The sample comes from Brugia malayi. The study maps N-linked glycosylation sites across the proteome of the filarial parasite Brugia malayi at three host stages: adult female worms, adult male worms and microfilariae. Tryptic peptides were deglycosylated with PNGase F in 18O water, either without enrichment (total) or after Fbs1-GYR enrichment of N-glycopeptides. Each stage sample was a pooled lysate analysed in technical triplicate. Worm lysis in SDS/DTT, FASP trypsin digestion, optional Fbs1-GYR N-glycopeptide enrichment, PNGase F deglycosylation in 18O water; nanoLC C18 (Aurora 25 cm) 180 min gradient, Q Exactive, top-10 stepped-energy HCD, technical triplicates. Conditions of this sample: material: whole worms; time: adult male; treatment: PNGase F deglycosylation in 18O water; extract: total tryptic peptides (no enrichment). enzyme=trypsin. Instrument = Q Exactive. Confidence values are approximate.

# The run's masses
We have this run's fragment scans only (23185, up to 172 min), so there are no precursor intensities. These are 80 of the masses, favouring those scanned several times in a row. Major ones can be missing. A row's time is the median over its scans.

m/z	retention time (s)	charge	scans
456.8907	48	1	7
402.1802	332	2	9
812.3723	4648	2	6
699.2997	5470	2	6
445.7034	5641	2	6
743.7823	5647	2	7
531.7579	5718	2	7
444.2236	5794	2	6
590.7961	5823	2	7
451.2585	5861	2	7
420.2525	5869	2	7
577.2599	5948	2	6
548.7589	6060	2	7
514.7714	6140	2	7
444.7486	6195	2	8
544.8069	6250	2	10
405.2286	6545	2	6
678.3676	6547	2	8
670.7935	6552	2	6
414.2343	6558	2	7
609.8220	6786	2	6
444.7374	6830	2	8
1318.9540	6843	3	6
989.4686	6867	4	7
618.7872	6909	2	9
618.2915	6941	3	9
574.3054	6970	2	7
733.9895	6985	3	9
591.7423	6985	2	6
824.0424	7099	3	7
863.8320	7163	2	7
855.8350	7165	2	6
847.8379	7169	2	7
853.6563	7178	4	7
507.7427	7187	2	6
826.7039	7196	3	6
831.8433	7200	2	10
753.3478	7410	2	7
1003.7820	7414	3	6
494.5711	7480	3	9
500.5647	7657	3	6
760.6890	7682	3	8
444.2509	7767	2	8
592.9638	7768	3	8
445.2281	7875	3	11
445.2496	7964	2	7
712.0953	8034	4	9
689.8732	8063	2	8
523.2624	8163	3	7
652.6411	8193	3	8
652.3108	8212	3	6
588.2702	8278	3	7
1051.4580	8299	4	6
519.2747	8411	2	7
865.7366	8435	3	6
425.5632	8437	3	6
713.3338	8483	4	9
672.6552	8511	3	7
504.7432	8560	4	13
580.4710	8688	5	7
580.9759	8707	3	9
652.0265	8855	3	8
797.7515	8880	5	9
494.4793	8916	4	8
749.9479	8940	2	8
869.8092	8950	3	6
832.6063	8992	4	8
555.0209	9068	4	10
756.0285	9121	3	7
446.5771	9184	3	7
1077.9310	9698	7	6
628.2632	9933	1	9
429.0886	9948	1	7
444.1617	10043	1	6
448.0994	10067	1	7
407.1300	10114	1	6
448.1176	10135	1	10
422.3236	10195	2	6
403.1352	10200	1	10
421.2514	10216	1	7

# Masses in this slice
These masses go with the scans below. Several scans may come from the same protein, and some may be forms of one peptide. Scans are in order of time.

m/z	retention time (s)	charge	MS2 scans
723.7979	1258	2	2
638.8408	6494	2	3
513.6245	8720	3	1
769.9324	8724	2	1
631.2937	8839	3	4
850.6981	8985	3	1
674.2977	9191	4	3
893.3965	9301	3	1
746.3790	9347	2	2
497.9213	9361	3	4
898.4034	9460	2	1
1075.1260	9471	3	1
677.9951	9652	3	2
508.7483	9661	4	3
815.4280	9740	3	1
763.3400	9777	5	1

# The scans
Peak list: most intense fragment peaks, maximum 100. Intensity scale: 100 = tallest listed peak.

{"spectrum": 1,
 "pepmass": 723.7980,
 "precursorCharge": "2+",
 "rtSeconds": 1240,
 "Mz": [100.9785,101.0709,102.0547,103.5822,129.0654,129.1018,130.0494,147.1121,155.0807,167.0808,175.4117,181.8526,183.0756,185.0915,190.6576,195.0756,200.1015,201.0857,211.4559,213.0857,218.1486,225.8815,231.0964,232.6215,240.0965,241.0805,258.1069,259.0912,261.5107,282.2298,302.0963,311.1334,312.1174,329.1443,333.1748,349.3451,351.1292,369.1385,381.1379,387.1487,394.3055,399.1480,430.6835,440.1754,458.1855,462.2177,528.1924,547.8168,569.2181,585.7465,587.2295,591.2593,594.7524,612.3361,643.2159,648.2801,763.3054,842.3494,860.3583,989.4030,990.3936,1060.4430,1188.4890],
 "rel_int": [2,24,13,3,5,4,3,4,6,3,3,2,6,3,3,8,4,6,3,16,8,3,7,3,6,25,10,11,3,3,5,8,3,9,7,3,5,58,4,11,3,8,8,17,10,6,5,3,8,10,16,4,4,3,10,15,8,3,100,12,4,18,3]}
Labelled peaks: 147.1121 (y1+), 218.1486 (y2+), 333.1748 (y3+), 462.2177 (y4+), 591.2593 (y5+), 648.2801 (y6+), 763.3054 (y7+), 860.3583 (y8+), 430.6835 (y8++), 989.4030 (y9+), 1060.4430 (y10+), 1188.4890 (y11+), 594.7524 (y11++), 259.0912 (b2+), 387.1487 (b3+), 458.1855 (b4+), 587.2295 (b5+), 129.1018 (y1-H2O+), 842.3494 (y8-H2O+), 585.7465 (y11-H2O++), 241.0805 (b2-H2O+), 369.1385 (b3-H2O+), 440.1754 (b4-H2O+), 569.2181 (b5-H2O+), 102.0547 (a1+), 231.0964 (a2+), 183.0756 (int AE-H2O), 185.0915 (int PD-CO), 200.1015 (int QA), 201.0857 (int AE), 213.0857 (int PD), 240.0965 (int EQ-H2O), 258.1069 (int EQ), 302.0963 (int DGE), 311.1334 (int EQA-H2O), 329.1443 (int EQA), 399.1480 (int EPDG), 528.1924 (int PDGEE), 643.2159 (int PDGEED), 101.0709 (Imm-Q)
Putative IDs: {"EEQAEPDGEEDAK": 0.99}
Source protein: BMA-MYO-3 (Bma-myo-3, A0A1P6BIP7)

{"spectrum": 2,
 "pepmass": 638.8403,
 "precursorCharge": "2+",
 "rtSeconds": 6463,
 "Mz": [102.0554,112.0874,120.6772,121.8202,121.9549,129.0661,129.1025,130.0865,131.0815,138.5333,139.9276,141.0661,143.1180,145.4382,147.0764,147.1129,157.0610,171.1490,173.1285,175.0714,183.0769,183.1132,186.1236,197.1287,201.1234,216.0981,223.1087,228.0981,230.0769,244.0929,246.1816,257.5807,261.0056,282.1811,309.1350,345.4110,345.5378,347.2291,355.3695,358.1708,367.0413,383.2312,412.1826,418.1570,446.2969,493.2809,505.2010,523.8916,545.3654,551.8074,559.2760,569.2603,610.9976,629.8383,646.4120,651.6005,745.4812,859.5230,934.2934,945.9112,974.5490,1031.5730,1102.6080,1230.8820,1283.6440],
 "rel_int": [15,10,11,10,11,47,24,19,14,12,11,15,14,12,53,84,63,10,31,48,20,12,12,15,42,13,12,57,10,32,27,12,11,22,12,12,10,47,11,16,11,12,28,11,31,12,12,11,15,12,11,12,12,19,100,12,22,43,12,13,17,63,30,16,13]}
Labelled peaks: 147.1129 (y1+), 246.1816 (y2+), 347.2291 (y3+), 446.2969 (y4+), 545.3654 (y5+), 646.4120 (y6+), 745.4812 (y7+), 859.5230 (y8+), 974.5490 (y9+), 1031.5730 (y10+), 1102.6080 (y11+), 551.8074 (y11++), 175.0714 (b2+), 418.1570 (b5+), 129.1025 (y1-H2O+), 130.0865 (y1-NH3+), 157.0610 (b2-H2O+), 228.0981 (b3-H2O+), 147.0764 (a2+), 629.8383 (p-H2O++), 129.0661 (int AG), 173.1285 (int VT-CO), 183.1132 (int VT-H2O), 201.1234 (int VT), 216.0981 (int SAG), 230.0769 (int DN), 244.0929 (int AGD)
Putative IDs: {"SSAGDNVTVVTVK": 0.99}
Source protein: BMA-MYO-3 (Bma-myo-3, A0A1P6BIP7)

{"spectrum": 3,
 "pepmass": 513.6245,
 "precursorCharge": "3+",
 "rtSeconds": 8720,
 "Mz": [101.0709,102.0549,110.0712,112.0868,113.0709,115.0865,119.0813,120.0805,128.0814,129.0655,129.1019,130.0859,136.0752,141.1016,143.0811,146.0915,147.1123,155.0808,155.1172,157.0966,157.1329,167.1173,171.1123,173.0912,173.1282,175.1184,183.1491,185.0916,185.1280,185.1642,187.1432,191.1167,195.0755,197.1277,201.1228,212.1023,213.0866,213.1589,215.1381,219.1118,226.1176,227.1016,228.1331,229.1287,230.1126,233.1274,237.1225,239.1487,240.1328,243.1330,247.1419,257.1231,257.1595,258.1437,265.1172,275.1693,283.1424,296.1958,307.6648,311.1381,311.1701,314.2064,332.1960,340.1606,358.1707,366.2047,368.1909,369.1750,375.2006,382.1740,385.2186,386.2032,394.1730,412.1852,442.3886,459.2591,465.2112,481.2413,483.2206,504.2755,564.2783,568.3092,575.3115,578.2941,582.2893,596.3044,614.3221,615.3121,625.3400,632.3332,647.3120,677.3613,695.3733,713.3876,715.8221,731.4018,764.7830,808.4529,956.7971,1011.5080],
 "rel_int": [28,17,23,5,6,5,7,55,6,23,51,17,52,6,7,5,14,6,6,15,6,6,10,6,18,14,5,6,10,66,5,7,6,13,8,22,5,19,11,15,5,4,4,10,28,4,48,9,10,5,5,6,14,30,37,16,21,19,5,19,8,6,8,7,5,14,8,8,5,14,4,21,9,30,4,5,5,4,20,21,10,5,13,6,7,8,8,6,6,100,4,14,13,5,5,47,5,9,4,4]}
Labelled peaks: 147.1123 (y1+), 275.1693 (y2+), 504.2755 (y4+), 575.3115 (y5+), 632.3332 (y6+), 731.4018 (y7+), 366.2047 (y7++), 213.1589 (b2+), 314.2064 (b3+), 695.3733 (b6+), 808.4529 (b7+), 129.1019 (y1-H2O+), 130.0859 (y1-NH3+), 257.1595 (y2-H2O+), 258.1437 (y2-NH3+), 385.2186 (y3-H2O+), 386.2032 (y3-NH3+), 614.3221 (y6-H2O+), 615.3121 (y6-NH3+), 307.6648 (y6-H2O++), 713.3876 (y7-H2O+), 296.1958 (b3-H2O+), 459.2591 (b4-H2O+), 677.3613 (b6-H2O+), 185.1642 (a2+), 129.0655 (int GA), 155.0808 (int AT-H2O), 157.0966 (int VG), 157.1329 (int AI-CO), 173.0912 (int AT), 185.1280 (int AI), 187.1432 (int IT-CO), 191.1167 (int FA-CO), 197.1277 (int IT-H2O), 212.1023 (int TQ-H2O), 215.1381 (int IT), 219.1118 (int FA), 228.1331 (int VGA), 229.1287 (int QQ-CO), 230.1126 (int TQ), 237.1225 (int TY-CO), 257.1231 (int QQ), 265.1172 (int TY), 283.1424 (int YF-CO), 311.1381 (int YF), 332.1960 (int FAI), 340.1606 (int TQQ-H2O), 358.1707 (int TQQ), 382.1740 (int YFA), 394.1730 (int TYF-H2O), 412.1852 (int TYF), 483.2206 (int TYFA), 101.0709 (Imm-Q), 120.0805 (Imm-F), 136.0752 (Imm-Y)
Putative IDs: {"VITYFAIVGATQQK": 0.99}
Source protein: BMA-MYO-3 (Bma-myo-3, A0A1P6BIP7)

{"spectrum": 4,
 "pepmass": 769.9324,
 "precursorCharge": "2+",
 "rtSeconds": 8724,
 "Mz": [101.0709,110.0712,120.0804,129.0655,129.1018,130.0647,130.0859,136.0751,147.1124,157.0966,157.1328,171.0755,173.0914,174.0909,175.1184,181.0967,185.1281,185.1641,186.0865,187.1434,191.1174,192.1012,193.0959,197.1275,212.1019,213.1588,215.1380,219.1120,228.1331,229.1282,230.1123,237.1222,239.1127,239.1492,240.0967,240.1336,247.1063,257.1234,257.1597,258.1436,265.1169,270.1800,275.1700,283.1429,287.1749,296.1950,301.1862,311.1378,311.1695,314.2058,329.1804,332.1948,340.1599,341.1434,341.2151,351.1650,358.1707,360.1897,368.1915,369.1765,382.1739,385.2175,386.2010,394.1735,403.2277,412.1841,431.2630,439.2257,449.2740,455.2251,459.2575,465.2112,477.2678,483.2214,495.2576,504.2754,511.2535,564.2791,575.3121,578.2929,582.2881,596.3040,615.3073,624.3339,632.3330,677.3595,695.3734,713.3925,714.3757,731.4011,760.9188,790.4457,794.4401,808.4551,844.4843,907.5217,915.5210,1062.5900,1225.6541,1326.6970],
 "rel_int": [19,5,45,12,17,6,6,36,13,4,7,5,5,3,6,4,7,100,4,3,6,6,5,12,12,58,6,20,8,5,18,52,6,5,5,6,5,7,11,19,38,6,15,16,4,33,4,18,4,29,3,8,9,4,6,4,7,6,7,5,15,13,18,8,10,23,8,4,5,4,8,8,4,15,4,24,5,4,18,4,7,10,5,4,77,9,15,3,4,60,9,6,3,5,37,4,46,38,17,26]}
Same neutral mass as scan 3, at another charge and at about the same time. The peaks in common include scan 3's b6+, b7+, y1+, y2+, y4+, y5+, y6+ and y7+.
Labelled peaks: 147.1124 (y1+), 275.1700 (y2+), 403.2277 (y3+), 504.2754 (y4+), 575.3121 (y5+), 632.3330 (y6+), 731.4011 (y7+), 844.4843 (y8+), 915.5210 (y9+), 1062.5900 (y10+), 1225.6541 (y11+), 1326.6970 (y12+), 213.1588 (b2+), 314.2058 (b3+), 477.2678 (b4+), 624.3339 (b5+), 695.3734 (b6+), 808.4551 (b7+), 907.5217 (b8+), 129.1018 (y1-H2O+), 130.0859 (y1-NH3+), 257.1597 (y2-H2O+), 258.1436 (y2-NH3+), 385.2175 (y3-H2O+), 386.2010 (y3-NH3+), 615.3073 (y6-NH3+), 713.3925 (y7-H2O+), 714.3757 (y7-NH3+), 296.1950 (b3-H2O+), 459.2575 (b4-H2O+), 677.3595 (b6-H2O+), 790.4457 (b7-H2O+), 185.1641 (a2+), 449.2740 (a4+), 760.9188 (p-H2O++), 129.0655 (int GA), 157.0966 (int VG), 157.1328 (int AI-CO), 173.0914 (int AT), 185.1281 (int AI), 187.1434 (int IT-CO), 191.1174 (int FA-CO), 197.1275 (int IT-H2O), 212.1019 (int TQ-H2O), 215.1380 (int IT), 219.1120 (int FA), 228.1331 (int VGA), 229.1282 (int QQ-CO), 230.1123 (int TQ), 237.1222 (int TY-CO), 247.1063 (int TY-H2O), 257.1234 (int QQ), 265.1169 (int TY), 270.1800 (int IVG), 283.1429 (int YF-CO), 311.1378 (int YF), 329.1804 (int VGAT), 332.1948 (int FAI), 340.1599 (int TQQ-H2O), 341.2151 (int AIVG), 358.1707 (int TQQ), 382.1739 (int YFA), 394.1735 (int TYF-H2O), 412.1841 (int TYF), 431.2630 (int FAIV), 483.2214 (int TYFA), 495.2576 (int YFAI), 101.0709 (Imm-Q), 120.0804 (Imm-F), 136.0751 (Imm-Y)
Putative IDs: {"VITYFAIVGATQQK": 0.99}
Source protein: BMA-MYO-3 (Bma-myo-3, A0A1P6BIP7)

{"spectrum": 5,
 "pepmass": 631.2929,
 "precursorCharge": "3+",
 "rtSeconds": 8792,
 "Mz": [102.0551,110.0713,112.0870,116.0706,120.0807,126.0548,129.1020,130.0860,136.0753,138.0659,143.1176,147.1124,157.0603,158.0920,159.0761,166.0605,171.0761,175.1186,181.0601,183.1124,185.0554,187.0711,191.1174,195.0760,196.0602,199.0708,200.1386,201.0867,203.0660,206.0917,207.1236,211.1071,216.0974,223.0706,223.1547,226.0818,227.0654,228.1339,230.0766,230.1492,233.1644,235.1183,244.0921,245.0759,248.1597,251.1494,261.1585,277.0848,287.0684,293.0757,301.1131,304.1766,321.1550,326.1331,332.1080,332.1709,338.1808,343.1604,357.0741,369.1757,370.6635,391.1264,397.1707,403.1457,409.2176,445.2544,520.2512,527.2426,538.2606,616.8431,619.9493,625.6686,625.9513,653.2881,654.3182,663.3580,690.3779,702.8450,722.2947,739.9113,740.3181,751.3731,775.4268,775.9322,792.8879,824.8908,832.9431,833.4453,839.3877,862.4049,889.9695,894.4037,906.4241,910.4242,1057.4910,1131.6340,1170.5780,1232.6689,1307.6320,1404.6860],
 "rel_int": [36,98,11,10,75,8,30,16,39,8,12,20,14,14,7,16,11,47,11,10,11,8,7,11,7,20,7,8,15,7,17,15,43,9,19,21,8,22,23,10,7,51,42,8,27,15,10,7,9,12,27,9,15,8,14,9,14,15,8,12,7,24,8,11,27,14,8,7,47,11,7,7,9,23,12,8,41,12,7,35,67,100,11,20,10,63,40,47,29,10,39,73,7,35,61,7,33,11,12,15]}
Labelled peaks: 175.1186 (y1+), 338.1808 (y2+), 409.2176 (y3+), 538.2606 (y4+), 653.2881 (y5+), 740.3181 (y6+), 370.6635 (y6++), 839.3877 (y7+), 910.4242 (y8+), 1057.4910 (y9+), 1170.5780 (y10+), 1307.6320 (y11+), 654.3182 (y11++), 1404.6860 (y12+), 702.8450 (y12++), 751.3731 (y13++), 824.8908 (y14++), 244.0921 (b2+), 391.1264 (b3+), 722.2947 (b6+), 527.2426 (b9++), 158.0920 (y1-NH3+), 321.1550 (y2-NH3+), 520.2512 (y4-H2O+), 792.8879 (y14-CH4SO++), 226.0818 (b2-H2O+), 227.0654 (b2-NH3+), 216.0974 (a2+), 185.0554 (int SD-H2O), 201.0867 (int EA), 203.0660 (int SD), 207.1236 (int PH-CO), 223.1547 (int HL-CO), 233.1644 (int LF-CO), 235.1183 (int PH), 245.0759 (int DE), 251.1494 (int HL), 261.1585 (int LF), 277.0848 (int EM(ox)), 332.1080 (int SDE), 332.1709 (int PPH), 403.1457 (int SDEA), 445.2544 (int PPHL), 663.3580 (int PPHLFA), 102.0551 (Imm-E), 110.0713 (Imm-H), 112.0870 (Imm-R-NH3), 120.0807 (Imm-F), 136.0753 (Imm-Y)
Putative IDs: {"NEM(ox)PPHLFAVSDEAYR": 0.99}
Source protein: BMA-MYO-3 (Bma-myo-3, A0A1P6BIP7)

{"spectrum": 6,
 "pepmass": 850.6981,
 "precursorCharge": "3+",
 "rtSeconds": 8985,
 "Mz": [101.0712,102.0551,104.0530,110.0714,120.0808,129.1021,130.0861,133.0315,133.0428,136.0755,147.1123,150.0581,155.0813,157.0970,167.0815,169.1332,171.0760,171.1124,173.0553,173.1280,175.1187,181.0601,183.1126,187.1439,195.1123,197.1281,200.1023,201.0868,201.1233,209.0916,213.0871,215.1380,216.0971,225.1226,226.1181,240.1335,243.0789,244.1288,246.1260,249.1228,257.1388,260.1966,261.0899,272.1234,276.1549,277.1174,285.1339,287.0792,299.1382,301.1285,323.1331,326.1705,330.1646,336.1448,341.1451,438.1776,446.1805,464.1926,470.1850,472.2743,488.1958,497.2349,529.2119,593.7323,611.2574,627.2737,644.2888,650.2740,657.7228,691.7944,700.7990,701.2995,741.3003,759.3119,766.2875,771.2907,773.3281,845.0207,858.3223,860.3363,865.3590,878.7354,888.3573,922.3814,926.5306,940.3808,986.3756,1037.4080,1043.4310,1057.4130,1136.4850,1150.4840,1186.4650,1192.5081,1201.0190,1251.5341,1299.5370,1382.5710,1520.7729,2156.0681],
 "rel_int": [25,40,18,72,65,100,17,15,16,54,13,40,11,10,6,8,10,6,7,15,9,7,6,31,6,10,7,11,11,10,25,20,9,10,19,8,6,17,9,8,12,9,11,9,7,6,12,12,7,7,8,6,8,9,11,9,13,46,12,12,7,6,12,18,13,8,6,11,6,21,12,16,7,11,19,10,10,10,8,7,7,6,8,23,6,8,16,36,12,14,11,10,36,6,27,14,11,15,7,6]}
Labelled peaks: 150.0581 (y1+), 766.2875 (y6+), 865.3590 (y7+), 922.3814 (y8+), 1037.4080 (y9+), 1150.4840 (y10+), 1251.5341 (y11+), 464.1926 (b3+), 611.2574 (b4+), 771.2907 (b5+), 858.3223 (b6+), 986.3756 (b7+), 1057.4130 (b8+), 529.2119 (b8++), 1186.4650 (b9+), 593.7323 (b9++), 1299.5370 (b10+), 650.2740 (b10++), 700.7990 (b11++), 1136.4850 (b19++), 1201.0190 (b20++), 261.0899 (y2-H2O+), 446.1805 (b3-H2O+), 1382.5710 (b11-H2O+), 691.7944 (b11-H2O++), 1192.5081 (b20-NH3++), 299.1382 (a2+), 845.0207 (p-NH3+++), 129.1021 (int GV-CO), 157.0970 (int GV), 173.0553 (int DG), 187.1439 (int LT-CO), 197.1281 (int LT-H2O), 200.1023 (int QA), 201.0868 (int AE), 215.1380 (int LT), 216.0971 (int SQ), 244.1288 (int DK), 257.1388 (int HF-CO), 272.1234 (int DGV), 285.1339 (int HF), 301.1285 (int YH), 330.1646 (int TID), 488.1958 (int DDKE), 101.0712 (Imm-Q), 102.0551 (Imm-E), 104.0530 (Imm-M), 110.0714 (Imm-H), 120.0808 (Imm-F), 133.0428 (Imm-C(cam)), 136.0755 (Imm-Y), 701.2995 (b11++ 13C)
Putative IDs: {"YYHFC(cam)SQAELTIDGVDDKEEM": 0.99}
Source protein: BMA-MYO-3 (Bma-myo-3, A0A1P6BIP7)

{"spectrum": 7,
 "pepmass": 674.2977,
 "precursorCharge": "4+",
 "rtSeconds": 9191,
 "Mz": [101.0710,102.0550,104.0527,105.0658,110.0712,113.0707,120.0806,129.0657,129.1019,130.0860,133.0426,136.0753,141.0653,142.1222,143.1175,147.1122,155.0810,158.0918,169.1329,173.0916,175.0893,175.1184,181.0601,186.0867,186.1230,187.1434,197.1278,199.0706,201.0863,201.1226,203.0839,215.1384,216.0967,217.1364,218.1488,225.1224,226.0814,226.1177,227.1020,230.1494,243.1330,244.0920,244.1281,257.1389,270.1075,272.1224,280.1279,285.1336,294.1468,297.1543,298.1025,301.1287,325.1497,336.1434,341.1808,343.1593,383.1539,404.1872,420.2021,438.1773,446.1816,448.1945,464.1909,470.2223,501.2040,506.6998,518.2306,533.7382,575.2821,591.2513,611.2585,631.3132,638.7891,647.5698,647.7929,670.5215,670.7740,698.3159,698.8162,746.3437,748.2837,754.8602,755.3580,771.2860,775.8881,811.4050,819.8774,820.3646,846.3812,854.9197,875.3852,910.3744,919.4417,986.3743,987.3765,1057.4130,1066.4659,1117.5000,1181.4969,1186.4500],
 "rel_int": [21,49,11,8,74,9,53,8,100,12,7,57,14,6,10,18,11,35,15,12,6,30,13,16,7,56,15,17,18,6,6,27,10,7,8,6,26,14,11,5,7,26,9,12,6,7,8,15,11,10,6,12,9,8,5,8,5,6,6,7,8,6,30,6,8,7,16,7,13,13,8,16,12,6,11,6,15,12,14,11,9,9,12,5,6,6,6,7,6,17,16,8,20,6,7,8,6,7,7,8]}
Relative to scan 6, this peptide measures about 144.09 Da heavier. The peaks in common include scan 6's b3+, b4+, b5+, b7+, b8+ and b9+. Moved by the same mass: that scan's y1+ to 294.1468 (y2+ here), y6+ to 910.3744 (y7+ here), y8+ to 1066.4659 (y9+ here), y9+ to 1181.4969 (y10+ here).
Labelled peaks: 147.1122 (y1+), 294.1468 (y2+), 910.3744 (y7+), 1066.4659 (y9+), 533.7382 (y9++), 1181.4969 (y10+), 591.2513 (y10++), 647.7929 (y11++), 698.3159 (y12++), 754.8602 (y13++), 464.1909 (b3+), 611.2585 (b4+), 771.2860 (b5+), 986.3743 (b7+), 1057.4130 (b8+), 1186.4500 (b9+), 129.1019 (y1-H2O+), 130.0860 (y1-NH3+), 230.1494 (y2-CH4SO+), 1117.5000 (y10-CH4SO+), 638.7891 (y11-H2O++), 746.3437 (y13-NH3++), 846.3812 (y15-NH3++), 446.1816 (b3-H2O+), 272.1224 (int DGV), 448.1945 (int YHF), 101.0710 (Imm-Q), 102.0550 (Imm-E), 104.0527 (Imm-M), 110.0712 (Imm-H), 120.0806 (Imm-F), 133.0426 (Imm-C(cam)), 136.0753 (Imm-Y), 698.8162 (y12++ 13C), 755.3580 (y13++ 13C), 987.3765 (b7+ 13C)
Putative IDs: {"YYHFC(cam)SQAELTIDGVDDKEEM(ox)K": 0.99}
Source protein: BMA-MYO-3 (Bma-myo-3, A0A1P6BIP7)

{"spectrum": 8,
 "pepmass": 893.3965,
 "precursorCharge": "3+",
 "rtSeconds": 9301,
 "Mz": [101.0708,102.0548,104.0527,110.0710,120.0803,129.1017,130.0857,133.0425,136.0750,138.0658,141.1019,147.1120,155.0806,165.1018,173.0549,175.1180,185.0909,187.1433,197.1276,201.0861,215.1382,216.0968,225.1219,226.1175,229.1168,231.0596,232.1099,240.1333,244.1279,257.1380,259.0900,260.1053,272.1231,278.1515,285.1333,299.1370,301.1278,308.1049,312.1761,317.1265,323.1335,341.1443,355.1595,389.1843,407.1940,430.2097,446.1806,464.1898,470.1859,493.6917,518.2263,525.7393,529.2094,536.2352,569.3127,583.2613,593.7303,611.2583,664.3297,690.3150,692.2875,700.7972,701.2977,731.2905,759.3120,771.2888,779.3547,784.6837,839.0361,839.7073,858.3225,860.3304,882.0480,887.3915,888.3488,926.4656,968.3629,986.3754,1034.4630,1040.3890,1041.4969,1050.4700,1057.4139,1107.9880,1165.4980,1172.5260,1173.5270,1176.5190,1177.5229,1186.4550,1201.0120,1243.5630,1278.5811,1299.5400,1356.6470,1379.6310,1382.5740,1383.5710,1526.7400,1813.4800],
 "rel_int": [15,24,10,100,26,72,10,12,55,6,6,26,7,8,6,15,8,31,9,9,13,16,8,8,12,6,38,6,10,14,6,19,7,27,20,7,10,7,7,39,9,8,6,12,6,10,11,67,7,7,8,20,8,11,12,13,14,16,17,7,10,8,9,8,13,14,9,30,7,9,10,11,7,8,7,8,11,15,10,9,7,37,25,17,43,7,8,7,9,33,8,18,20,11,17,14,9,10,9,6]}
Compared with scan 7, the neutral mass is about 15.99 Da lighter. The peaks in common include that scan's b3+, b4+, b5+, b7+, b8+, b9+ and y1+. Shifted by that mass, divided by the ion's charge: that scan's y2+ to 278.1515, y9+ to 1050.4700, y9++ to 525.7393, y10+ to 1165.4980, y12++ to 690.3150.
Labelled peaks: 147.1120 (y1+), 278.1515 (y2+), 407.1940 (y3+), 536.2352 (y4+), 664.3297 (y5+), 779.3547 (y6+), 1050.4700 (y9+), 525.7393 (y9++), 1165.4980 (y10+), 1278.5811 (y11+), 1379.6310 (y12+), 690.3150 (y12++), 1034.4630 (y18++), 1107.9880 (y19++), 1176.5190 (y20++), 784.6837 (y20+++), 839.0361 (y21+++), 464.1898 (b3+), 611.2583 (b4+), 771.2888 (b5+), 858.3225 (b6+), 986.3754 (b7+), 493.6917 (b7++), 1057.4139 (b8+), 529.2094 (b8++), 1186.4550 (b9+), 593.7303 (b9++), 1299.5400 (b10+), 700.7972 (b11++), 1201.0120 (b20++), 129.1017 (y1-H2O+), 130.0857 (y1-NH3+), 389.1843 (y3-H2O+), 518.2263 (y4-H2O+), 260.1053 (y4-NH3++), 446.1806 (b3-H2O+), 968.3629 (b7-H2O+), 1040.3890 (b8-NH3+), 1382.5740 (b11-H2O+), 1383.5710 (b11-NH3+), 692.2875 (b11-NH3++), 299.1370 (a2+), 583.2613 (a4+), 887.3915 (p-H2O+++), 173.0549 (int DG), 187.1433 (int LT-CO), 197.1276 (int LT-H2O), 201.0861 (int AE), 215.1382 (int LT), 216.0968 (int SQ), 229.1168 (int ID), 231.0596 (int DD), 244.1279 (int DK), 257.1380 (int HF-CO), 259.0900 (int EE), 272.1231 (int DGV), 285.1333 (int HF), 301.1278 (int YH), 308.1049 (int FC(cam)), 101.0708 (Imm-Q), 102.0548 (Imm-E), 104.0527 (Imm-M), 110.0710 (Imm-H), 120.0803 (Imm-F), 133.0425 (Imm-C(cam)), 136.0750 (Imm-Y), 701.2977 (b11++ 13C)
Putative IDs: {"YYHFC(cam)SQAELTIDGVDDKEEMK": 0.99}
Source protein: BMA-MYO-3 (Bma-myo-3, A0A1P6BIP7)

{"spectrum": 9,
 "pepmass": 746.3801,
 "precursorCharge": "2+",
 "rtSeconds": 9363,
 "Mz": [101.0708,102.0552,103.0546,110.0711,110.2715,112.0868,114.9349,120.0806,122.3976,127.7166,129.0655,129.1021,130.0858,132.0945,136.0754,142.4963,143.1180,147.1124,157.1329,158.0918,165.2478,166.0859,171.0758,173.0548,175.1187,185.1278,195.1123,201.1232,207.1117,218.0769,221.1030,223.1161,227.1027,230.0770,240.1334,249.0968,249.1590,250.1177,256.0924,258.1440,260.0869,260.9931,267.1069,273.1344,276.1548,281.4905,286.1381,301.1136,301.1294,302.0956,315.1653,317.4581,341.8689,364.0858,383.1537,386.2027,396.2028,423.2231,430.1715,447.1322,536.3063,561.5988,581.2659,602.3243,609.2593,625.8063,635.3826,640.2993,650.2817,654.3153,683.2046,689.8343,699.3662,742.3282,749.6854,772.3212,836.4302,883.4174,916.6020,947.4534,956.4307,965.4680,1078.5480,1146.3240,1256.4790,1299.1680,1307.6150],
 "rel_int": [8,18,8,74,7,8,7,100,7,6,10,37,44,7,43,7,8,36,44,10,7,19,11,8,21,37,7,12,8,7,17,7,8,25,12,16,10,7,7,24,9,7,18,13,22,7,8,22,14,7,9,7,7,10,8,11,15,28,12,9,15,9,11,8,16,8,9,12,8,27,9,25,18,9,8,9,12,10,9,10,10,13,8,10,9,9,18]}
Labelled peaks: 147.1124 (y1+), 276.1548 (y2+), 423.2231 (y3+), 536.3063 (y4+), 699.3662 (y5+), 836.4302 (y6+), 965.4680 (y7+), 1078.5480 (y8+), 625.8063 (y10++), 1307.6150 (y11+), 654.3153 (y11++), 689.8343 (y12++), 185.1278 (b2+), 129.1021 (y1-H2O+), 130.0858 (y1-NH3+), 258.1440 (y2-H2O+), 947.4534 (y7-H2O+), 157.1329 (a2+), 101.0708 (int AG-CO), 129.0655 (int AG), 173.0548 (int GD), 230.0770 (int GGD), 249.0968 (int EH-H2O), 267.1069 (int EH), 273.1344 (int HY-CO), 286.1381 (int GDI), 301.1136 (int AGGD), 301.1294 (int HY), 430.1715 (int EHY), 102.0552 (Imm-E), 110.0711 (Imm-H), 120.0806 (Imm-F), 136.0754 (Imm-Y)
Putative IDs: {"LAGGDIEHYLFEK": 0.99}
Source protein: BMA-MYO-3 (Bma-myo-3, A0A1P6BIP7)

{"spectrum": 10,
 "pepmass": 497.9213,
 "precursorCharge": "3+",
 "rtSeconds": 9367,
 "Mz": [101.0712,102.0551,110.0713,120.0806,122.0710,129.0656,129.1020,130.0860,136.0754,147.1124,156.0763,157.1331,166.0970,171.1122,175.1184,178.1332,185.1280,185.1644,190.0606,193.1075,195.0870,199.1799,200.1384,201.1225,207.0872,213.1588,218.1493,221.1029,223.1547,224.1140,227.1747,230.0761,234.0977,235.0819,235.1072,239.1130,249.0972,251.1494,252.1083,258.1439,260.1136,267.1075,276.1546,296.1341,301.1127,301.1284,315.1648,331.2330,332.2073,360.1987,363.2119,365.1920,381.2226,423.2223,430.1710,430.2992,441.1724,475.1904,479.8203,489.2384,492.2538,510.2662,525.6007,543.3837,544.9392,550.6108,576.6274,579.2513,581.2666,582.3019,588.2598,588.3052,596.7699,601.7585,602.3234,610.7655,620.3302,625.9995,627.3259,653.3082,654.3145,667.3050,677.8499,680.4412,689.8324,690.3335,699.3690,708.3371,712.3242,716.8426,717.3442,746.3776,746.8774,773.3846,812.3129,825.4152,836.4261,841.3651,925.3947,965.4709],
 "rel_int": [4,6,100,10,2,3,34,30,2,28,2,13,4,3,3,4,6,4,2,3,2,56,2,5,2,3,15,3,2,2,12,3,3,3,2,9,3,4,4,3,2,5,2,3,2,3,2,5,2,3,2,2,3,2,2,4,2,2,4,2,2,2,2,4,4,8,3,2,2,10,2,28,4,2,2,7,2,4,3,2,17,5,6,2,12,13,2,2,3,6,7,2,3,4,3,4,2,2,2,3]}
Same neutral mass as scan 9, at another charge and at about the same time. Recurring here: scan 9's y1+, y2+, y3+, y5+, y6+, y7+, y11++ and y12++.
Labelled peaks: 147.1124 (y1+), 276.1546 (y2+), 423.2223 (y3+), 699.3690 (y5+), 836.4261 (y6+), 965.4709 (y7+), 654.3145 (y11++), 689.8324 (y12++), 185.1280 (b2+), 129.1020 (y1-H2O+), 130.0860 (y1-NH3+), 258.1439 (y2-H2O+), 157.1331 (a2+), 746.3776 (p++), 230.0761 (int GGD), 301.1127 (int AGGD), 430.1710 (int EHY), 102.0551 (Imm-E), 110.0713 (Imm-H), 120.0806 (Imm-F), 136.0754 (Imm-Y), 690.3335 (y12++ 13C), 746.8774 (p++ 13C)
Putative IDs: {"LAGGDIEHYLFEK": 0.99}
Source protein: BMA-MYO-3 (Bma-myo-3, A0A1P6BIP7)

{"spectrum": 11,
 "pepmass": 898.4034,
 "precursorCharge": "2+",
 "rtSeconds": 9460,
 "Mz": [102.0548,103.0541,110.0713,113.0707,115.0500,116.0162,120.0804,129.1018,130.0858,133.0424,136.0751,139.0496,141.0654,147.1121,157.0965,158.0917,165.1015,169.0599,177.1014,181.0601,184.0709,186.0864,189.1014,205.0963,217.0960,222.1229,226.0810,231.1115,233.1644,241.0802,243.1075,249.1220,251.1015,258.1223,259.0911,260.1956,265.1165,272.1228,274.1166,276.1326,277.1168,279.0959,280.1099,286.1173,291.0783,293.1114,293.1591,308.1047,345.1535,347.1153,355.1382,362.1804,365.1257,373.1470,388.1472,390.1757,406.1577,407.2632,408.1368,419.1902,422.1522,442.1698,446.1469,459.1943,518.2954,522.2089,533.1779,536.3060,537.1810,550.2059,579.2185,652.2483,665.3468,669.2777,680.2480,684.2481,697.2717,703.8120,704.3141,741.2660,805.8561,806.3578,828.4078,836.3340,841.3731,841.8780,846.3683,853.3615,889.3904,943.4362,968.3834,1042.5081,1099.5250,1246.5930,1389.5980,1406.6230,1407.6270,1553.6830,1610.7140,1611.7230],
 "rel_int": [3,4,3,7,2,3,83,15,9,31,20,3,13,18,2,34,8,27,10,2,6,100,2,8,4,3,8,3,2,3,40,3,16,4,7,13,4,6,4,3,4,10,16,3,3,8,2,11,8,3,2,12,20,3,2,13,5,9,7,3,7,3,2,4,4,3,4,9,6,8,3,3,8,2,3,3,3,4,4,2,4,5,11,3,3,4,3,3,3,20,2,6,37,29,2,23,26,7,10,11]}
Labelled peaks: 147.1121 (y1+), 260.1956 (y2+), 407.2632 (y3+), 536.3060 (y4+), 665.3468 (y5+), 828.4078 (y6+), 943.4362 (y7+), 1042.5081 (y8+), 1099.5250 (y9+), 1246.5930 (y10+), 1406.6230 (y11+), 703.8120 (y11++), 1553.6830 (y12+), 1610.7140 (y13+), 805.8561 (y13++), 841.3731 (y14++), 186.0864 (b2+), 243.1075 (b3+), 390.1757 (b4+), 550.2059 (b5+), 697.2717 (b6+), 853.3615 (b8+), 968.3834 (b9+), 129.1018 (y1-H2O+), 130.0858 (y1-NH3+), 518.2954 (y4-H2O+), 1389.5980 (y11-NH3+), 169.0599 (b2-NH3+), 226.0810 (b3-NH3+), 373.1470 (b4-NH3+), 533.1779 (b5-NH3+), 680.2480 (b6-NH3+), 836.3340 (b8-NH3+), 158.0917 (a2+), 362.1804 (a4+), 522.2089 (a5+), 669.2777 (a6+), 889.3904 (p-H2O++), 157.0965 (int GV), 177.1014 (int GF-CO), 205.0963 (int GF), 241.0802 (int EE-H2O), 249.1220 (int EF-CO), 251.1015 (int DY-CO), 259.0911 (int EE), 265.1165 (int YE-CO), 272.1228 (int GVD), 276.1326 (int AGF), 277.1168 (int EF), 279.0959 (int DY), 280.1099 (int FC(cam)-CO), 293.1114 (int YE), 308.1047 (int FC(cam)), 365.1257 (int GFC(cam)), 388.1472 (int EEF-H2O), 406.1577 (int EEF), 408.1368 (int DYE), 419.1902 (int FGVD), 422.1522 (int YEE), 537.1810 (int DYEE), 102.0548 (Imm-E), 120.0804 (Imm-F), 133.0424 (Imm-C(cam)), 136.0751 (Imm-Y), 704.3141 (y11++ 13C), 806.3578 (y13++ 13C), 841.8780 (y14++ 13C), 1407.6270 (y11+ 13C), 1611.7230 (y13+ 13C)
Putative IDs: {"NAGFC(cam)FGVDYEEFLK": 0.99}
Source protein: BMA-MYO-3 (Bma-myo-3, A0A1P6BIP7)

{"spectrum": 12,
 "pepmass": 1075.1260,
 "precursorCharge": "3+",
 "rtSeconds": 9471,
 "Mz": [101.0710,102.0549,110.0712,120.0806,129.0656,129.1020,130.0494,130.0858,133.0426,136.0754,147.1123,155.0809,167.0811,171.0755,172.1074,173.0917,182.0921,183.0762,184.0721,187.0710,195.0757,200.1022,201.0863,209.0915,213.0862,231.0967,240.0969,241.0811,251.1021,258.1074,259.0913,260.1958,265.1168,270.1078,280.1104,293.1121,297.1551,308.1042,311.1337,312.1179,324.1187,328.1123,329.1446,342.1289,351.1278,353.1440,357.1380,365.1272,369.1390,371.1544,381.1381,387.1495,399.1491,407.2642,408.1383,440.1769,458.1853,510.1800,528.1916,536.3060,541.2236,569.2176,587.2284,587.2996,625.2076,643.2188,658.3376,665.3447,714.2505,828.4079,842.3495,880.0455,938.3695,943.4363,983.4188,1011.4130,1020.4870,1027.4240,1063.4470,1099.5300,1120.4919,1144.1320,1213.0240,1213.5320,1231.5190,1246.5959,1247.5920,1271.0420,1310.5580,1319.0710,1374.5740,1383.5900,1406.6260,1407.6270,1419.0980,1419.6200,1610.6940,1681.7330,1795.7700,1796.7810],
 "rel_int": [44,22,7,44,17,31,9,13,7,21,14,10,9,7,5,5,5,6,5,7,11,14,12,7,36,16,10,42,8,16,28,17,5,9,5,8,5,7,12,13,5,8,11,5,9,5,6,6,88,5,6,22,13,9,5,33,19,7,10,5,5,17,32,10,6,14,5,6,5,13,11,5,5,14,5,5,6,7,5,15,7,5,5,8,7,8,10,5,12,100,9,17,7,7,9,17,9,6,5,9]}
Relative to scan 11, this peptide measures about 1427.56 Da heavier. The peaks in common include scan 11's y4+, y5+, y6+, y7+, y9+, y10+, y11+ and y13+.
Labelled peaks: 147.1123 (y1+), 260.1958 (y2+), 407.2642 (y3+), 536.3060 (y4+), 665.3447 (y5+), 828.4079 (y6+), 943.4363 (y7+), 1099.5300 (y9+), 1246.5959 (y10+), 1406.6260 (y11+), 1610.6940 (y13+), 1681.7330 (y14+), 1213.0240 (y21++), 1319.0710 (y23++), 1383.5900 (y24++), 1419.0980 (y25++), 259.0913 (b2+), 387.1495 (b3+), 458.1853 (b4+), 587.2284 (b5+), 129.1020 (y1-H2O+), 130.0858 (y1-NH3+), 1310.5580 (y23-NH3++), 1374.5740 (y24-H2O++), 241.0811 (b2-H2O+), 369.1390 (b3-H2O+), 440.1769 (b4-H2O+), 569.2176 (b5-H2O+), 102.0549 (a1+), 231.0967 (a2+), 129.0656 (int AG), 172.1074 (int QA-CO), 173.0917 (int AE-CO), 183.0762 (int AE-H2O), 187.0710 (int GE), 200.1022 (int QA), 201.0863 (int AE), 213.0862 (int PD), 240.0969 (int EQ-H2O), 258.1074 (int EQ), 265.1168 (int YE-CO), 270.1078 (int PDG), 280.1104 (int FC(cam)-CO), 293.1121 (int YE), 308.1042 (int FC(cam)), 311.1337 (int EQA-H2O), 324.1187 (int EPD-H2O), 329.1446 (int EQA), 342.1289 (int EPD), 365.1272 (int GFC(cam)), 399.1491 (int EPDG), 408.1383 (int DYE), 528.1916 (int PDGEE), 643.2188 (int PDGEED), 101.0710 (Imm-Q), 120.0806 (Imm-F), 133.0426 (Imm-C(cam)), 136.0754 (Imm-Y), 1213.5320 (y21++ 13C), 1247.5920 (y10+ 13C), 1407.6270 (y11+ 13C)
Putative IDs: {"EEQAEPDGEEDAKNAGFC(cam)FGVDYEEFLK": 0.99}
Source protein: BMA-MYO-3 (Bma-myo-3, A0A1P6BIP7)

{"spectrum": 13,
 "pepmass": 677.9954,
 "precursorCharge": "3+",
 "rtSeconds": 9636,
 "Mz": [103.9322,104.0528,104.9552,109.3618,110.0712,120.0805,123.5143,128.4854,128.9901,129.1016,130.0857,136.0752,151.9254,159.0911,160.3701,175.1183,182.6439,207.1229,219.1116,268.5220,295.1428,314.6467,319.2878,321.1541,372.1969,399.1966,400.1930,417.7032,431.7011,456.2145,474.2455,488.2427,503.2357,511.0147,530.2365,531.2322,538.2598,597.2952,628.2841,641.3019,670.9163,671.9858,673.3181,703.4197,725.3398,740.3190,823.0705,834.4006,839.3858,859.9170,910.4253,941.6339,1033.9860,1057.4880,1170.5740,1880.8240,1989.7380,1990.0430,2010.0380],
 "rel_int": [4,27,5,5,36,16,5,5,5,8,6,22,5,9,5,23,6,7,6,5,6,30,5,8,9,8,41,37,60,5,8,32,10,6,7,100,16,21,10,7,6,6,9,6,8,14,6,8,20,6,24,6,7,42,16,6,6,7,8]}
Against scan 5, the neutral mass is about 140.11 Da heavier. Recurring here: scan 5's y1+, y4+, y6+, y7+, y8+, y9+ and y10+. Moved by the same mass, divided by the ion's charge: scan 5's b3+ to 531.2322 (b4+ here), b9++ to 597.2952 (b10++ here).
Labelled peaks: 175.1183 (y1+), 538.2598 (y4+), 740.3190 (y6+), 839.3858 (y7+), 910.4253 (y8+), 1057.4880 (y9+), 1170.5740 (y10+), 400.1930 (b3+), 531.2322 (b4+), 628.2841 (b5+), 314.6467 (b5++), 725.3398 (b6+), 431.7011 (b7++), 488.2427 (b8++), 597.2952 (b10++), 321.1541 (y2-NH3+), 372.1969 (a3+), 503.2357 (a4+), 671.9858 (p-H2O+++), 219.1116 (int FA), 104.0528 (Imm-M), 110.0712 (Imm-H), 120.0805 (Imm-F), 136.0752 (Imm-Y)
Putative IDs: {"RNEMPPHLFAVSDEAYR": 0.99}
Source protein: BMA-MYO-3 (Bma-myo-3, A0A1P6BIP7)

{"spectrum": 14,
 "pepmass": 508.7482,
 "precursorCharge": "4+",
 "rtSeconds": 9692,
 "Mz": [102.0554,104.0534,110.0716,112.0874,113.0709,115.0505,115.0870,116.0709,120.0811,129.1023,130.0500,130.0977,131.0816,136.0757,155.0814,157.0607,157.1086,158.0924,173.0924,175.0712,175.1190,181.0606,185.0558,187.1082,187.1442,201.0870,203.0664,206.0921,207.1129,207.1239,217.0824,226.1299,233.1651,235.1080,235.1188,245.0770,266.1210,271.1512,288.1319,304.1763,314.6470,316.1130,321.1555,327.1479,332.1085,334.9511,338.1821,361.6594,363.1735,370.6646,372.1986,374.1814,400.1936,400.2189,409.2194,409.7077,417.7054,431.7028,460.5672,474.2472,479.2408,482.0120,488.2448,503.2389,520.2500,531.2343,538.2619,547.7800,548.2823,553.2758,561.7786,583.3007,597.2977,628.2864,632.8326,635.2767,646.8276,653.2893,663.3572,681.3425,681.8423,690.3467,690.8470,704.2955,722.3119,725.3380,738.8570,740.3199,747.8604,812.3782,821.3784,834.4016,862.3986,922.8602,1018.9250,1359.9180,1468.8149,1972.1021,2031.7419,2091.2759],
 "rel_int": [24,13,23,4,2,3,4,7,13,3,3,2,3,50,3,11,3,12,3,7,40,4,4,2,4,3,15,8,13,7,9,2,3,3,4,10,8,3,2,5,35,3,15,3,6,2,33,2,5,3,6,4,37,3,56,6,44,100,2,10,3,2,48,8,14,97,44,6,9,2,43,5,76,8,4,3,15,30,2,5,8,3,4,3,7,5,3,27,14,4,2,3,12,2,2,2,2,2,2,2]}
The same neutral mass as scan 13, in a different charge state. The peaks in common include scan 13's b5++, b6+, b7++, b8++, b10++, y1+, y4+ and y6+.
Labelled peaks: 175.1190 (y1+), 338.1821 (y2+), 409.2194 (y3+), 538.2619 (y4+), 653.2893 (y5+), 327.1479 (y5++), 740.3199 (y6+), 370.6646 (y6++), 271.1512 (b2+), 400.1936 (b3+), 531.2343 (b4+), 266.1210 (b4++), 628.2864 (b5+), 314.6470 (b5++), 725.3380 (b6+), 363.1735 (b6++), 862.3986 (b7+), 431.7028 (b7++), 488.2448 (b8++), 561.7786 (b9++), 597.2977 (b10++), 646.8276 (b11++), 690.3467 (b12++), 460.5672 (b12+++), 747.8604 (b13++), 812.3782 (b14++), 157.1086 (y1-H2O+), 158.0924 (y1-NH3+), 321.1555 (y2-NH3+), 520.2500 (y4-H2O+), 635.2767 (y5-H2O+), 722.3119 (y6-H2O+), 361.6594 (y6-H2O++), 821.3784 (y7-H2O+), 479.2408 (b8-H2O++), 681.3425 (b12-H2O++), 738.8570 (b13-H2O++), 372.1986 (a3+), 503.2389 (a4+), 834.4016 (a7+), 173.0924 (int EA-CO), 175.0712 (int SD-CO), 185.0558 (int SD-H2O), 187.1082 (int VS), 201.0870 (int EA), 203.0664 (int SD), 207.1129 (int AY-CO), 207.1239 (int PH-CO), 217.0824 (int DE-CO), 235.1080 (int AY), 235.1188 (int PH), 245.0770 (int DE), 316.1130 (int DEA), 332.1085 (int SDE), 663.3572 (int PPHLFA), 102.0554 (Imm-E), 104.0534 (Imm-M), 110.0716 (Imm-H), 112.0874 (Imm-R-NH3), 120.0811 (Imm-F), 136.0757 (Imm-Y), 681.8423 (b12-H2O++ 13C), 690.8470 (b12++ 13C)
Putative IDs: {"RNEMPPHLFAVSDEAYR": 0.99}
Source protein: BMA-MYO-3 (Bma-myo-3, A0A1P6BIP7)

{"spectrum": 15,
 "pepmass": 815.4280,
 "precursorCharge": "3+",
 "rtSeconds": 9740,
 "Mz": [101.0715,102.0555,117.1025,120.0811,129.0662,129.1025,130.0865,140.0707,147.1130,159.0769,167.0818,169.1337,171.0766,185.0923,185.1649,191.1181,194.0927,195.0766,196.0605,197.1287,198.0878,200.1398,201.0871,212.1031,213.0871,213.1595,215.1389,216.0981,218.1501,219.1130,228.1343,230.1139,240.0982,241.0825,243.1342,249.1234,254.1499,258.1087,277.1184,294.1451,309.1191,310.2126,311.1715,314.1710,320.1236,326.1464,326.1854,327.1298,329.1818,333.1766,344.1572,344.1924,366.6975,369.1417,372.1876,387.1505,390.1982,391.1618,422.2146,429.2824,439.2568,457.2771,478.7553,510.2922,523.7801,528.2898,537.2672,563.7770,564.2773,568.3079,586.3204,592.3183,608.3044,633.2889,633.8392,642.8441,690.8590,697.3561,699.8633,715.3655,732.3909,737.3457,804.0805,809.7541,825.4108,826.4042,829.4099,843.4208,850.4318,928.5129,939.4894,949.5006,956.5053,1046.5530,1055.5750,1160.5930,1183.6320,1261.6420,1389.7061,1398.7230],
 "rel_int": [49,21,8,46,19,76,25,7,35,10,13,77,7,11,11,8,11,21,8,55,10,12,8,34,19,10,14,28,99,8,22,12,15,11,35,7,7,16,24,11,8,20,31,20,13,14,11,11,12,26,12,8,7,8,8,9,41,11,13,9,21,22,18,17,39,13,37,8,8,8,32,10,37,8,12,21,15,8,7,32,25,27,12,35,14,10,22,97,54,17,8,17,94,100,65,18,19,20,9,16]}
Labelled peaks: 147.1130 (y1+), 218.1501 (y2+), 333.1766 (y3+), 390.1982 (y4+), 537.2672 (y5+), 608.3044 (y6+), 737.3457 (y7+), 850.4318 (y8+), 949.5006 (y9+), 1046.5530 (y10+), 523.7801 (y10++), 1160.5930 (y11+), 1261.6420 (y12+), 1389.7061 (y13+), 344.1924 (b4+), 457.2771 (b5+), 586.3204 (b6+), 715.3655 (b7+), 843.4208 (b8+), 422.2146 (b8++), 956.5053 (b9+), 478.7553 (b9++), 1055.5750 (b10+), 528.2898 (b10++), 1183.6320 (b11+), 592.3183 (b11++), 642.8441 (b12++), 1398.7230 (b13+), 699.8633 (b13++), 129.1025 (y1-H2O+), 130.0865 (y1-NH3+), 200.1398 (y2-H2O+), 372.1876 (y4-H2O+), 326.1854 (b4-H2O+), 568.3079 (b6-H2O+), 697.3561 (b7-H2O+), 825.4108 (b8-H2O+), 633.8392 (b12-H2O++), 690.8590 (b13-H2O++), 429.2824 (a5+), 928.5129 (a9+), 809.7541 (p-NH3+++), 159.0769 (int GT), 169.1337 (int PV-CO), 185.1649 (int IV-CO), 191.1181 (int AF-CO), 197.1287 (int PV), 198.0878 (int TN-H2O), 201.0871 (int EA), 212.1031 (int NP), 213.1595 (int IV), 215.1389 (int TL), 216.0981 (int TN), 219.1130 (int AF), 228.1343 (int VQ), 230.1139 (int QT), 240.0982 (int EQ-H2O), 243.1342 (int LE), 258.1087 (int EQ), 310.2126 (int PVL), 311.1715 (int NPV), 314.1710 (int LEA), 320.1236 (int FGN(deam)), 326.1464 (int QTN-H2O), 329.1818 (int VQT), 344.1572 (int QTN), 369.1417 (int EEQ-H2O), 387.1505 (int EEQ), 391.1618 (int AFGN(deam)), 439.2568 (int PVLE), 510.2922 (int PVLEA), 101.0715 (Imm-Q), 102.0555 (Imm-E), 120.0811 (Imm-F)
Putative IDs: {"KGGTLEEQIVQTNPVLEAFGN(deam)AK": 0.99}
Source protein: BMA-MYO-3 (Bma-myo-3, A0A1P6BIP7)

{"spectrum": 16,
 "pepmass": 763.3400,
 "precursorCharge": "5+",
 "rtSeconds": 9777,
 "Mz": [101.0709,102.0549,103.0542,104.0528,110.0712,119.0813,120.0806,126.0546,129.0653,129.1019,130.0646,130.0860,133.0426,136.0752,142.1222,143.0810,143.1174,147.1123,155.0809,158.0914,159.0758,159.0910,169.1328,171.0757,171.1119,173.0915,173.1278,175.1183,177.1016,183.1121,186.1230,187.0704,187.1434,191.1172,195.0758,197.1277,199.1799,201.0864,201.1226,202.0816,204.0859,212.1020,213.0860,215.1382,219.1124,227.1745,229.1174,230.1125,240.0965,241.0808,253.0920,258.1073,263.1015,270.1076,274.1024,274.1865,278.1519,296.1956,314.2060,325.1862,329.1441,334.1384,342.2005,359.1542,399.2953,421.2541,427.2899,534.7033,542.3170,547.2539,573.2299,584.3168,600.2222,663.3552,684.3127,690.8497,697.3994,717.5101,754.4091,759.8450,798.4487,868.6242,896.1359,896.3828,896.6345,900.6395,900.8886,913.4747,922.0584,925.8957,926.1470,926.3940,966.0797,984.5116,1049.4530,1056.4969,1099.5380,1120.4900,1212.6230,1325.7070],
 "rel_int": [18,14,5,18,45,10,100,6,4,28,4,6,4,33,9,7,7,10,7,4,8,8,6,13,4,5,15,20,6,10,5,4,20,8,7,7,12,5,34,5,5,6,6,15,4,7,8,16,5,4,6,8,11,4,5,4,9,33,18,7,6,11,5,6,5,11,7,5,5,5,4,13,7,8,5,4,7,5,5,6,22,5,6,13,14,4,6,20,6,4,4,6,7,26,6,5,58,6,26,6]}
Labelled peaks: 147.1123 (y1+), 278.1519 (y2+), 1049.4530 (y9+), 1120.4900 (y10+), 922.0584 (y24+++), 215.1382 (b2+), 129.1019 (y1-H2O+), 130.0860 (y1-NH3+), 547.2539 (y5-CH4SO+), 684.3127 (y6-CH4SO+), 1056.4969 (y10-CH4SO+), 197.1277 (b2-H2O+), 325.1862 (b3-H2O+), 187.1434 (a2+), 329.1441 (int QEA), 334.1384 (int AFD), 359.1542 (int TQE), 101.0709 (Imm-Q), 102.0549 (Imm-E), 104.0528 (Imm-M), 110.0712 (Imm-H), 120.0806 (Imm-F), 136.0752 (Imm-Y)
Putative IDs: {"ITQEAFDIMGFEDHETHDLYSNVAGIMHM(ox)GEMK": 0.30, "ITQEAFDIMGFEDHETHDLYSNVAGIM(ox)HMGEMK": 0.25}
The doubt is over which residue is modified.
Source protein: BMA-MYO-3 (Bma-myo-3, A0A1P6BIP7), if the peptide is right

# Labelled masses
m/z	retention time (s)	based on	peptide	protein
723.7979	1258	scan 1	EEQAEPDGEEDAK	Bma-myo-3
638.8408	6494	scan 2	SSAGDNVTVVTVK	Bma-myo-3
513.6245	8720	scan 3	VITYFAIVGATQQK	Bma-myo-3
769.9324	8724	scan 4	VITYFAIVGATQQK	Bma-myo-3
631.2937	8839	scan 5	NEM(ox)PPHLFAVSDEAYR	Bma-myo-3
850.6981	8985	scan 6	YYHFC(cam)SQAELTIDGVDDKEEM	Bma-myo-3
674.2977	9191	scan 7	YYHFC(cam)SQAELTIDGVDDKEEM(ox)K	Bma-myo-3
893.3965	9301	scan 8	YYHFC(cam)SQAELTIDGVDDKEEMK	Bma-myo-3
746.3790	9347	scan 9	LAGGDIEHYLFEK	Bma-myo-3
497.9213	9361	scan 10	LAGGDIEHYLFEK	Bma-myo-3
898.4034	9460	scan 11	NAGFC(cam)FGVDYEEFLK	Bma-myo-3
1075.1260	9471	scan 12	EEQAEPDGEEDAKNAGFC(cam)FGVDYEEFLK	Bma-myo-3
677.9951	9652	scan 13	RNEMPPHLFAVSDEAYR	Bma-myo-3
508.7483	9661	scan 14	RNEMPPHLFAVSDEAYR	Bma-myo-3
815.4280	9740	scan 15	KGGTLEEQIVQTNPVLEAFGN(deam)AK	Bma-myo-3
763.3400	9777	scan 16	ITQEAFDIMGFEDHETHDLYSNVAGIMHM(ox)GEMK (only a guess)	Bma-myo-3, if the peptide is right

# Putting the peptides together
- Scans 1, 2, 3, 4, 5, 6, 7, 8, 9, 10, 11, 12, 13, 14 and 15: 11 peptides of BMA-MYO-3 (Bma-myo-3, A0A1P6BIP7). These scans cover residues 59-71, 153-169, 197-210, 216-238, 262-274, 313-334 and 374-401 of its 1965 residues. Scan 16 may belong here too.